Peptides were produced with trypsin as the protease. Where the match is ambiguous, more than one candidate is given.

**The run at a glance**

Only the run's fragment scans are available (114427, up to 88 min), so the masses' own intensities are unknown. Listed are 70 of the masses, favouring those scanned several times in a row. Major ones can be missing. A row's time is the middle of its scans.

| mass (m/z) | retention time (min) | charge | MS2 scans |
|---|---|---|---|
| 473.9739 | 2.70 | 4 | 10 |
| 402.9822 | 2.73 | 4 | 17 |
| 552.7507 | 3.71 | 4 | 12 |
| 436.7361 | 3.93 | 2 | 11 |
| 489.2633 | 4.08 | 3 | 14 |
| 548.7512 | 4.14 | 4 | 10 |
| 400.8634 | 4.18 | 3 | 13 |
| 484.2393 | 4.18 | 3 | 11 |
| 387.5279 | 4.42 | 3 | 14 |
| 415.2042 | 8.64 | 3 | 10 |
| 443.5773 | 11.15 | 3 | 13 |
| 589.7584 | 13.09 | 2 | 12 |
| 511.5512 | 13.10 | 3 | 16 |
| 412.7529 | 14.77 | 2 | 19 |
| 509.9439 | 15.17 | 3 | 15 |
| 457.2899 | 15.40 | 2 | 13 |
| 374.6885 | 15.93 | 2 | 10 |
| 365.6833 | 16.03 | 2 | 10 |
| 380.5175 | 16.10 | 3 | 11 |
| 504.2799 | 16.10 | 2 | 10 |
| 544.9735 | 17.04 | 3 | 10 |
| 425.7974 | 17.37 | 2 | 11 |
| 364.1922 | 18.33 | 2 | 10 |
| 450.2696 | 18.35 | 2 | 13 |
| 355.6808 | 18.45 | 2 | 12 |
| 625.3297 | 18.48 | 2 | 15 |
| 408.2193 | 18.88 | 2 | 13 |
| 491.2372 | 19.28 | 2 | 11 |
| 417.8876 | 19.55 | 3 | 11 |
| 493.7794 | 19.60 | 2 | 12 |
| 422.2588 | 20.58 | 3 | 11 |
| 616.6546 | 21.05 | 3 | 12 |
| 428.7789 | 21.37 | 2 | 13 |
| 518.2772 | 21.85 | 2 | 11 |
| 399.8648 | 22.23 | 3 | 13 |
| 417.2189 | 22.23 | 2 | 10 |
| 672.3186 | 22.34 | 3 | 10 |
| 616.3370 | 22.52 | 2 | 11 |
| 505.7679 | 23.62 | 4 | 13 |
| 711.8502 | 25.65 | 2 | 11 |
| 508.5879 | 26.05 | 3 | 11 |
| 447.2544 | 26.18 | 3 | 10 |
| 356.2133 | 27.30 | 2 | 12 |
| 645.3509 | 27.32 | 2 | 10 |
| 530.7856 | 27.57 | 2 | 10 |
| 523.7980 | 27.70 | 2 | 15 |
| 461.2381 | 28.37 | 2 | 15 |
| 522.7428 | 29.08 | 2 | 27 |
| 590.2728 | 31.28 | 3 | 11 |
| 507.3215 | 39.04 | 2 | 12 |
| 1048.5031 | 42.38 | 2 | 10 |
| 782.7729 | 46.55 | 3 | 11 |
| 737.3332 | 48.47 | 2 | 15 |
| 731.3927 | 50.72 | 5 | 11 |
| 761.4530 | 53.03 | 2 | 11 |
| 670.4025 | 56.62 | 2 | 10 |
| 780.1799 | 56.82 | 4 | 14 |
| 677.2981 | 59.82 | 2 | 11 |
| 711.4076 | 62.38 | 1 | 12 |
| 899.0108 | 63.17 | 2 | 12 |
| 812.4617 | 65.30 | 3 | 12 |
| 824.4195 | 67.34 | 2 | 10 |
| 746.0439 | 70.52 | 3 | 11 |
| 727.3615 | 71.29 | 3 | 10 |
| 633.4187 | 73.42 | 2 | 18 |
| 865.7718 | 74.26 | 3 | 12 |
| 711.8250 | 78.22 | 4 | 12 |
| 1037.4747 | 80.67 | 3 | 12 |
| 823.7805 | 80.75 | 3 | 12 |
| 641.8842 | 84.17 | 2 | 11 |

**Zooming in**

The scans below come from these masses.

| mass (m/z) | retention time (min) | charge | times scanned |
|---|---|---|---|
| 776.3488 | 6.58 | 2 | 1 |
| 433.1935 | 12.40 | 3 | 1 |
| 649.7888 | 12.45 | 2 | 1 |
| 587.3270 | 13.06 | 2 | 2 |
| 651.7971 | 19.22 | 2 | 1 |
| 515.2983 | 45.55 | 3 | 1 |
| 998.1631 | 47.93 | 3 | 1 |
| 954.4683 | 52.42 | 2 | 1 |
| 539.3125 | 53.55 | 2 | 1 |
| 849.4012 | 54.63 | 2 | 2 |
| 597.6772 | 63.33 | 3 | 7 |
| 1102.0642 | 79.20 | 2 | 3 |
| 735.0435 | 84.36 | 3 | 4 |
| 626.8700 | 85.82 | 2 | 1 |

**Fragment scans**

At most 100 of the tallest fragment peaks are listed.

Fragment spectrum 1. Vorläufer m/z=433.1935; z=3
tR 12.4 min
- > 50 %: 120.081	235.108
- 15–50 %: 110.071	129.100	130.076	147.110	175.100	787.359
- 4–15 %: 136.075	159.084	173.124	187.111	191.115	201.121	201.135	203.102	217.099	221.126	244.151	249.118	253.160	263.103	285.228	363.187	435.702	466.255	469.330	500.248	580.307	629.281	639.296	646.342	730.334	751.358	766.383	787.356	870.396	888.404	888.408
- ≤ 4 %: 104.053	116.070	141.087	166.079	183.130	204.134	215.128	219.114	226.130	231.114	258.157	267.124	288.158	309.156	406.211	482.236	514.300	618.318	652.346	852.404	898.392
Labelled peaks: [(110.07, "immonium H"), (120.08, "immonium F"), (147.11, "y1+"), (235.11, "a2+"), (263.10, "b2+"), (363.19, "y3+"), (435.70, "y8-H2O++"), (482.24, "y4-H2O+"), (500.25, "y4+"), (629.28, "y5+"), (730.33, "y6+"), (787.36, "y7+"), (870.40, "y8-H2O+"), (888.40, "y8+")]
Peptide call: DFFTGTEHSEK
Certainty: 99%

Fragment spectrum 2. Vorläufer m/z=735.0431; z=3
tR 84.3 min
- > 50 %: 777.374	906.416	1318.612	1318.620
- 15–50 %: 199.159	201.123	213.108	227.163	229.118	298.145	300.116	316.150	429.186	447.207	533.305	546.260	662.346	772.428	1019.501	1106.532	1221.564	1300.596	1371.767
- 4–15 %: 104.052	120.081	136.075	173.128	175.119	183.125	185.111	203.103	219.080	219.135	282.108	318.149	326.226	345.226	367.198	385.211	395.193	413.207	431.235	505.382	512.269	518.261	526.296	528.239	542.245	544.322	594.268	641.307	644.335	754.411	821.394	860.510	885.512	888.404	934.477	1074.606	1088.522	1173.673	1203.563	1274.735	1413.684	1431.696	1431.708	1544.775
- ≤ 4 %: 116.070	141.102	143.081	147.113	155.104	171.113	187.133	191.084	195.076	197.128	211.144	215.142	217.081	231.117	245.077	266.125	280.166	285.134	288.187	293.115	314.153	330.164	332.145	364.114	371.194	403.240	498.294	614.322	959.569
Labelled peaks: [(104.05, "immonium M"), (171.11, "internal GL"), (175.12, "y1+"), (191.08, "internal SM-CO"), (201.12, "a2+"), (211.14, "internal LP"), (217.08, "internal ES"), (219.08, "internal SM"), (229.12, "b2+"), (231.12, "internal MV"), (245.08, "internal ED"), (282.11, "internal PDS-H2O"), (300.12, "internal PDS"), (316.15, "b3+"), (318.15, "internal SMV"), (330.16, "internal SIE"), (345.23, "y3+"), (431.24, "internal LSMV"), (518.26, "a5+"), (533.31, "y5+"), (542.25, "internal PDSIE"), (546.26, "b5+"), (644.34, "y6-H2O+"), (662.35, "y6+"), (754.41, "b7-H2O+"), (772.43, "b7+"), (777.37, "y7+"), (885.51, "b8+"), (888.40, "y8-H2O+"), (906.42, "y8+"), (1019.50, "y9+"), (1088.52, "y10-H2O+"), (1106.53, "y10+"), (1221.56, "y11+"), (1300.60, "y12-H2O+"), (1318.61, "y12+"), (1413.68, "y13-H2O+"), (1431.70, "y13+"), (1544.78, "y14+")]
Peptide call: DLSMVILLPDSIEDESTGLR
Certainty: 99%

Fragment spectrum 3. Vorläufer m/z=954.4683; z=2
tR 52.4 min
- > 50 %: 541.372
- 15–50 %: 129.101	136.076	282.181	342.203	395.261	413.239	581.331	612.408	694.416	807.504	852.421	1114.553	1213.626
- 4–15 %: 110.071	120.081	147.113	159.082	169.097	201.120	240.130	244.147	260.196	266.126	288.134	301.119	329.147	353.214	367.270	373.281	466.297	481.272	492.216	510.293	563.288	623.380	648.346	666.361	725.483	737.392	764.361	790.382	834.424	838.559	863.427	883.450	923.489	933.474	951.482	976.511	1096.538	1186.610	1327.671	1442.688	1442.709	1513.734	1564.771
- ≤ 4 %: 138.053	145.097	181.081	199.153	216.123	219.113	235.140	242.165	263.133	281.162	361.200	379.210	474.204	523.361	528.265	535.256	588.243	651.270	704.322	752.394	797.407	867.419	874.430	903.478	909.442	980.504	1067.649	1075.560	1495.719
Labelled peaks: [(110.07, "immonium H"), (120.08, "immonium F"), (136.08, "immonium Y"), (266.13, "b2+"), (329.15, "internal VND"), (361.20, "b3-H2O+"), (379.21, "b3+"), (535.26, "b5-H2O+"), (648.35, "b6-H2O+"), (666.36, "b6+"), (737.39, "b7+"), (834.42, "b8-H2O+"), (852.42, "b8+"), (933.47, "b9-H2O+"), (951.48, "b9+"), (1096.54, "b10-H2O+"), (1114.55, "b10+"), (1213.63, "b11+"), (1327.67, "b12+"), (1442.69, "b13+"), (1495.72, "b14-H2O+"), (1513.73, "b14+")]
Peptide call: HQLSSLADVYVNDAFGTA
Certainty: 90%

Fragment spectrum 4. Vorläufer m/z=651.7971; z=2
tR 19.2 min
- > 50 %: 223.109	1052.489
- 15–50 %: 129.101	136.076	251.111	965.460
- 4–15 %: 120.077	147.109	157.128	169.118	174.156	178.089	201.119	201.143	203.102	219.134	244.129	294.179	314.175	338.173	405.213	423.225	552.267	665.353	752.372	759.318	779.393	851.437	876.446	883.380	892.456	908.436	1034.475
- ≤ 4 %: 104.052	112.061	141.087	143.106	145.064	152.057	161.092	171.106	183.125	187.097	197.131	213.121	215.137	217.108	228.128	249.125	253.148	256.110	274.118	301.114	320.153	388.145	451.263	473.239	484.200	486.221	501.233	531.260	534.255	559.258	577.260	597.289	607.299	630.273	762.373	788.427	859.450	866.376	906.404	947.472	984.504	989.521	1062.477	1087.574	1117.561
Labelled peaks: [(129.10, "y1-H2O+"), (136.08, "immonium Y"), (223.11, "a2+"), (294.18, "y2+"), (301.11, "internal GEN"), (388.15, "internal SGEN"), (405.21, "y3-H2O+"), (423.23, "y3+"), (486.22, "internal ENLE"), (534.26, "y4-H2O+"), (552.27, "y4+"), (665.35, "y5+"), (762.37, "y6-NH3+"), (779.39, "y6+"), (908.44, "y7+"), (965.46, "y8+"), (1034.48, "y9-H2O+"), (1052.49, "y9+")]
Peptide call: SYSGENLEEFK
Certainty: 99%

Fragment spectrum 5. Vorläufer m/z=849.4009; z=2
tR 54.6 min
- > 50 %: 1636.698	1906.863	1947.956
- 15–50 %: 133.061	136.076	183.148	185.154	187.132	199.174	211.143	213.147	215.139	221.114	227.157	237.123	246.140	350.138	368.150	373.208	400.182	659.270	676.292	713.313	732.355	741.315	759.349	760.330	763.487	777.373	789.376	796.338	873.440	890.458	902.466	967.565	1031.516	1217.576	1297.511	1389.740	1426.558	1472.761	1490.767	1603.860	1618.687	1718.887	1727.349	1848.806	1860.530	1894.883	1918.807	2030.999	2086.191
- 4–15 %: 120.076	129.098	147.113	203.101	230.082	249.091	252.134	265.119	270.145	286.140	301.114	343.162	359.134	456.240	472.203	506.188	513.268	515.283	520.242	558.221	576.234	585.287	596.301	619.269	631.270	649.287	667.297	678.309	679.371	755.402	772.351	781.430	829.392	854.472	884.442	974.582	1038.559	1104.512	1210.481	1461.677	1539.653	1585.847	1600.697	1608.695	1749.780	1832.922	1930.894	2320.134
Labelled peaks: [(203.10, "y2-H2O+"), (221.11, "y2+"), (350.14, "y3-H2O+"), (368.15, "y3+"), (456.24, "b4+"), (520.24, "y5-H2O+"), (585.29, "b5+"), (649.29, "y6-H2O+"), (667.30, "y6+"), (732.36, "b6+"), (772.35, "b7-NH3+"), (789.38, "b7+"), (796.34, "y7+"), (884.44, "b8-H2O+"), (902.47, "b8+"), (1031.52, "b9+"), (1217.58, "b11+")]
Peptide call: IINDEFGIEEGLM(+15.99)TT
Certainty: 90%

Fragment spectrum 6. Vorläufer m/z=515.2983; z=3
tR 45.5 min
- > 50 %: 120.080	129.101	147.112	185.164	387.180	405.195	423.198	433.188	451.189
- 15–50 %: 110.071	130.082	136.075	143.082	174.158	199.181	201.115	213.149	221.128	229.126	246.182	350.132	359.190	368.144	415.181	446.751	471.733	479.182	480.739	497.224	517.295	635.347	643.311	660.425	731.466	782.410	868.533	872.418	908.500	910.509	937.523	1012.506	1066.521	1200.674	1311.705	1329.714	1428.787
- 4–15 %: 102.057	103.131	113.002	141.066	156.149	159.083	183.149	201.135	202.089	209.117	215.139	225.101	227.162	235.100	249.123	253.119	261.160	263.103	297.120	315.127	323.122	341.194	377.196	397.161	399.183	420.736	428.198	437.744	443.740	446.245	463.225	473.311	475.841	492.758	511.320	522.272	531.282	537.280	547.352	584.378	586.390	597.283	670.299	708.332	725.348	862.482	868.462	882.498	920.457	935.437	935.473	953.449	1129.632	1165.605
Labelled peaks: [(110.07, "immonium H"), (120.08, "immonium F"), (129.10, "y1-H2O+"), (147.11, "y1+"), (185.16, "a2+"), (215.14, "y4-NH3++"), (246.18, "y2+"), (297.12, "internal EAN-H2O"), (315.13, "internal EAN"), (547.35, "y5+"), (660.43, "y6+"), (731.47, "y7+"), (868.53, "y8+"), (1129.63, "y10+"), (1165.61, "b11-H2O+"), (1200.67, "y11+"), (1311.71, "y12-H2O+"), (1329.71, "y12+"), (1428.79, "y13+")]
Peptide call: IVEANFHALTSLVK picked at isotope +2
Certainty: 99%

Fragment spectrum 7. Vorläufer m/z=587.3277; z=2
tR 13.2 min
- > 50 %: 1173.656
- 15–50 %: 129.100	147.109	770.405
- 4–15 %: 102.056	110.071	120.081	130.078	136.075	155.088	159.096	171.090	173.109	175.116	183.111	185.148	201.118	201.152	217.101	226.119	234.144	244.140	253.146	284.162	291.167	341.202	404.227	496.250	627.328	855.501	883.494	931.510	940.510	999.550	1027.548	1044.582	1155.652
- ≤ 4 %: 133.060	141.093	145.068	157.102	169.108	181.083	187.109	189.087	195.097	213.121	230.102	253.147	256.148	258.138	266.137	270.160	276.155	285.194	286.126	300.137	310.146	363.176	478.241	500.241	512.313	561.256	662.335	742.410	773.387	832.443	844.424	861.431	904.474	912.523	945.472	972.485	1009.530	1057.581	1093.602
Labelled peaks: [(102.06, "immonium E"), (234.14, "y2+"), (291.17, "y3+"), (512.31, "b4+"), (662.34, "y6+"), (742.41, "a6+"), (770.41, "b6+"), (883.49, "b7+"), (904.47, "y8+"), (940.51, "b8+"), (999.55, "a9+"), (1009.53, "b9-H2O+"), (1027.55, "b9+"), (1173.66, "precursor+")]
Peptide call: LRIEEELGSK
Certainty: 85%

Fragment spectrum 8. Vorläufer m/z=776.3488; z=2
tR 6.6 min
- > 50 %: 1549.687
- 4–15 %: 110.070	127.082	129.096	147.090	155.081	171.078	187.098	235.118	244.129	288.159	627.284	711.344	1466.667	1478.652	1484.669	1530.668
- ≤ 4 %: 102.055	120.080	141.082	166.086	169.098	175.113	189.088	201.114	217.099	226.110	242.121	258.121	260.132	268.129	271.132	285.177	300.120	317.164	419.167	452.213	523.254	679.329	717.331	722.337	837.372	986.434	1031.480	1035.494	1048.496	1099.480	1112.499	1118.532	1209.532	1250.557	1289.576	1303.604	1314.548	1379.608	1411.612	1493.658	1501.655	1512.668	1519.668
Labelled peaks: [(110.07, "immonium H"), (120.08, "immonium F"), (235.12, "b2+"), (419.17, "b4-H2O+"), (452.21, "y4+"), (523.25, "y5+"), (722.34, "y7+"), (837.37, "y8+"), (1048.50, "y11-CH4SO+"), (1112.50, "y11+"), (1209.53, "y12-H2O+"), (1250.56, "y13-CH4SO+"), (1314.55, "y13+"), (1411.61, "y14+")]
Peptide call: HPSDFGADAQAAM(+15.99)SK picked at isotope +3
Certainty: 85%

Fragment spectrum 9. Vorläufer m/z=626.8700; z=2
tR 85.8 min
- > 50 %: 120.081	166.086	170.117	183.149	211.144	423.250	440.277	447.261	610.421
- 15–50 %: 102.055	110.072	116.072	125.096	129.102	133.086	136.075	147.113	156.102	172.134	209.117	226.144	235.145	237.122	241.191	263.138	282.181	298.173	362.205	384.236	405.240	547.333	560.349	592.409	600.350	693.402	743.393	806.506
Labelled peaks: [(120.08, "immonium F"), (136.08, "immonium Y"), (166.09, "y1+"), (235.15, "a2+"), (237.12, "y2+"), (263.14, "b2+"), (282.18, "internal PLA"), (362.21, "b3+"), (447.26, "y4+"), (560.35, "y5+"), (693.40, "b6+")]
Peptide call: YVVLAFIPLAF
Certainty: 99%

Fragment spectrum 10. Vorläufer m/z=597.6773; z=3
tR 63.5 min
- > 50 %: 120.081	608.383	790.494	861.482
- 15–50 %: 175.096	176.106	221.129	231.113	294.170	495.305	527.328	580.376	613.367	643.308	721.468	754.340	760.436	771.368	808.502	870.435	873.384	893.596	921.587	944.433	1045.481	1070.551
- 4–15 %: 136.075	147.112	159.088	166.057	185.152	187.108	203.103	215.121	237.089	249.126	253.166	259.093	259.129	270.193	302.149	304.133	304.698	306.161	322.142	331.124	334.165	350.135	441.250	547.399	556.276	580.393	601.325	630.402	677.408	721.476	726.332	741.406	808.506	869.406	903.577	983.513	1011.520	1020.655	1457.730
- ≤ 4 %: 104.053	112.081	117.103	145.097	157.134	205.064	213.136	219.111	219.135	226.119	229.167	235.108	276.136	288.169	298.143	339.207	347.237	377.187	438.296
Labelled peaks: [(120.08, "immonium F"), (147.11, "y1+"), (221.13, "y3++"), (226.12, "internal PQ"), (253.17, "b2-NH3+"), (270.19, "b2+"), (304.70, "b5++"), (331.12, "internal QSD"), (350.14, "internal SDF"), (441.25, "y3+"), (495.31, "b4+"), (556.28, "y4+"), (580.39, "a5+"), (608.38, "b5+"), (643.31, "y5+"), (721.47, "b6+"), (754.34, "y6-NH3+"), (771.37, "y6+"), (790.49, "b7-H2O+"), (808.50, "b7+"), (870.44, "y7+"), (893.60, "a8+"), (903.58, "b8-H2O+"), (921.59, "b8+"), (983.51, "y8+"), (1020.66, "b9+"), (1070.55, "y9+")]
Peptide call: IRPQLLSLVQSDFFK
Certainty: 99%

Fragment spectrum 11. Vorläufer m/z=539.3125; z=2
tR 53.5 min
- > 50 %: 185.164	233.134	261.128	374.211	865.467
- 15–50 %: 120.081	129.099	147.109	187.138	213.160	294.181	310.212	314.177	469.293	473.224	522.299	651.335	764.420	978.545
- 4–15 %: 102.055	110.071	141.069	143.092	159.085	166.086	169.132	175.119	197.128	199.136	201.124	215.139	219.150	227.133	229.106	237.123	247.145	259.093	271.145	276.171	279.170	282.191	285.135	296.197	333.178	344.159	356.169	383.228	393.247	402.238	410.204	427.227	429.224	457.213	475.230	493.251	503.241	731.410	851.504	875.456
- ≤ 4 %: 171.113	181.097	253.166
Labelled peaks: [(102.06, "immonium E"), (120.08, "immonium F"), (185.16, "a2+"), (213.16, "b2+"), (276.17, "y2-H2O+"), (294.18, "y2+"), (296.20, "b3-H2O+"), (393.25, "y3+"), (473.22, "internal TLEE"), (651.34, "y5+"), (764.42, "y6+"), (865.47, "y7+"), (978.55, "y8+")]
Peptide call: VLTLEEVFK
Certainty: 99%

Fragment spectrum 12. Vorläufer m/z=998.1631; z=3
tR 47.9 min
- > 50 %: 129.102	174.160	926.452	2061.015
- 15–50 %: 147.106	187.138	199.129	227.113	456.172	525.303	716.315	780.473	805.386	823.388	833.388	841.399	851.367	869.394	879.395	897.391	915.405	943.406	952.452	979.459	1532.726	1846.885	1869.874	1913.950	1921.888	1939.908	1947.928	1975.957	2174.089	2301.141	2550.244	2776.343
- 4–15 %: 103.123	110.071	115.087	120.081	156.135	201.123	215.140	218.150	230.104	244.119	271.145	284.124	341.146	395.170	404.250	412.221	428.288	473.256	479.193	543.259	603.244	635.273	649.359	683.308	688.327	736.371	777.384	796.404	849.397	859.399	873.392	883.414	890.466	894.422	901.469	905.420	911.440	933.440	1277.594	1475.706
Labelled peaks: [(110.07, "immonium H"), (120.08, "immonium F"), (129.10, "y1-H2O+"), (201.12, "y2-NH3+"), (215.14, "b2+"), (218.15, "y2+"), (341.15, "internal PEN"), (404.25, "y4+"), (456.17, "internal PEND"), (603.24, "internal PENDF"), (1277.59, "y11+"), (1475.71, "y13+"), (1532.73, "y14+"), (1846.89, "y18+"), (1947.93, "y19+"), (2061.02, "y20+"), (2174.09, "y21+"), (2550.24, "y24+"), (2776.34, "y26+")]
Peptide call: LTPENDFIITSGGIGPTHDDITYESVAK picked at isotope +2
Certainty: 90%

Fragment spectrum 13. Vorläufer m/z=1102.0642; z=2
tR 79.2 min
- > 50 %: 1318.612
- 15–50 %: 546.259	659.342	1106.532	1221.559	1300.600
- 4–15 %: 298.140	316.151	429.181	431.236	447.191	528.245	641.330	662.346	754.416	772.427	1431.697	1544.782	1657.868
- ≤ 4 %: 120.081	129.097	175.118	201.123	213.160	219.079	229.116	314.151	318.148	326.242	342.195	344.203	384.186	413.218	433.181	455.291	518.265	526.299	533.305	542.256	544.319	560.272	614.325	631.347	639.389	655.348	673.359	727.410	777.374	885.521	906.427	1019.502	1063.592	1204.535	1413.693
The same neutral mass as scan 2, at another charge, but 5 min earlier. Shared peaks include that scan's y6+, y7+, y9+, y10+, y11+, y12+, y13+ and y14+.
Labelled peaks: [(175.12, "y1+"), (201.12, "a2+"), (213.16, "internal VI"), (219.08, "internal SM"), (229.12, "b2+"), (298.14, "b3-H2O+"), (316.15, "b3+"), (318.15, "internal SMV"), (326.24, "internal VIL"), (344.20, "internal MVI"), (429.18, "b4-H2O+"), (447.19, "b4+"), (518.27, "a5+"), (528.25, "b5-H2O+"), (533.31, "y5+"), (546.26, "b5+"), (631.35, "a6+"), (641.33, "b6-H2O+"), (659.34, "b6+"), (662.35, "y6+"), (754.42, "b7-H2O+"), (772.43, "b7+"), (777.37, "y7+"), (1019.50, "y9+"), (1106.53, "y10+"), (1204.54, "y11-NH3+"), (1221.56, "y11+"), (1300.60, "y12-H2O+"), (1318.61, "y12+"), (1413.69, "y13-H2O+"), (1431.70, "y13+"), (1544.78, "y14+"), (1657.87, "y15+")]
Peptide call: DLSMVILLPDSIEDESTGLR
Certainty: 99%

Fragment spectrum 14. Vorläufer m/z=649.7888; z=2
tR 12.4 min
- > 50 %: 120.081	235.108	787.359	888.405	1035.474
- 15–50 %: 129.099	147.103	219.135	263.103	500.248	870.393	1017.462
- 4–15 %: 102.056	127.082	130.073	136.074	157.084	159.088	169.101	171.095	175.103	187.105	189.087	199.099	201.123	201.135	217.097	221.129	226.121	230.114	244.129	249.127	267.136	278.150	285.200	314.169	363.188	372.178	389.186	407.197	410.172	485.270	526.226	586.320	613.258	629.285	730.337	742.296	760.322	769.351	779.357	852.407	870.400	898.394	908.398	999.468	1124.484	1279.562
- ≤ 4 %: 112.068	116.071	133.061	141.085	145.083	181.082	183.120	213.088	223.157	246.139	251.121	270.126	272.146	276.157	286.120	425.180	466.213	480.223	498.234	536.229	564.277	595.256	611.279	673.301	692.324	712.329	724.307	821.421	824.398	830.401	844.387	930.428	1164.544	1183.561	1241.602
Labelled peaks: [(102.06, "immonium E"), (120.08, "immonium F"), (235.11, "a2+"), (263.10, "b2+"), (276.16, "y2+"), (363.19, "y3+"), (410.17, "b3+"), (425.18, "internal GTEH"), (500.25, "y4+"), (611.28, "y5-H2O+"), (629.29, "y5+"), (712.33, "y6-H2O+"), (730.34, "y6+"), (769.35, "y7-H2O+"), (787.36, "y7+"), (870.39, "y8-H2O+"), (888.41, "y8+"), (1017.46, "y9-H2O+"), (1035.47, "y9+"), (1164.54, "y10-H2O+")]
Peptide call: DFFTGTEHSEK picked at isotope +1
Certainty: 99%

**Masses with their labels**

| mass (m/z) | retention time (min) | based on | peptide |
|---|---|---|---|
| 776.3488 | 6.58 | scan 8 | HPSDFGADAQAAM(+15.99)SK picked at isotope +3 |
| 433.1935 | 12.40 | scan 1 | DFFTGTEHSEK |
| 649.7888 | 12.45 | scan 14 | DFFTGTEHSEK picked at isotope +1 |
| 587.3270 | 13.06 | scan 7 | LRIEEELGSK |
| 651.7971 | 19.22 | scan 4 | SYSGENLEEFK |
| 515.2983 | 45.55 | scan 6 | IVEANFHALTSLVK picked at isotope +2 |
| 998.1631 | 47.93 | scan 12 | LTPENDFIITSGGIGPTHDDITYESVAK picked at isotope +2 |
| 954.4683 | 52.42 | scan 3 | HQLSSLADVYVNDAFGTA |
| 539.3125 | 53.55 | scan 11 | VLTLEEVFK |
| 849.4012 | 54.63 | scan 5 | IINDEFGIEEGLM(+15.99)TT |
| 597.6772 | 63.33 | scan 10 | IRPQLLSLVQSDFFK |
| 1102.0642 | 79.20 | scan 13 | DLSMVILLPDSIEDESTGLR |
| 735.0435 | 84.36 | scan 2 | DLSMVILLPDSIEDESTGLR |
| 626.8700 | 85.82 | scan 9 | YVVLAFIPLAF |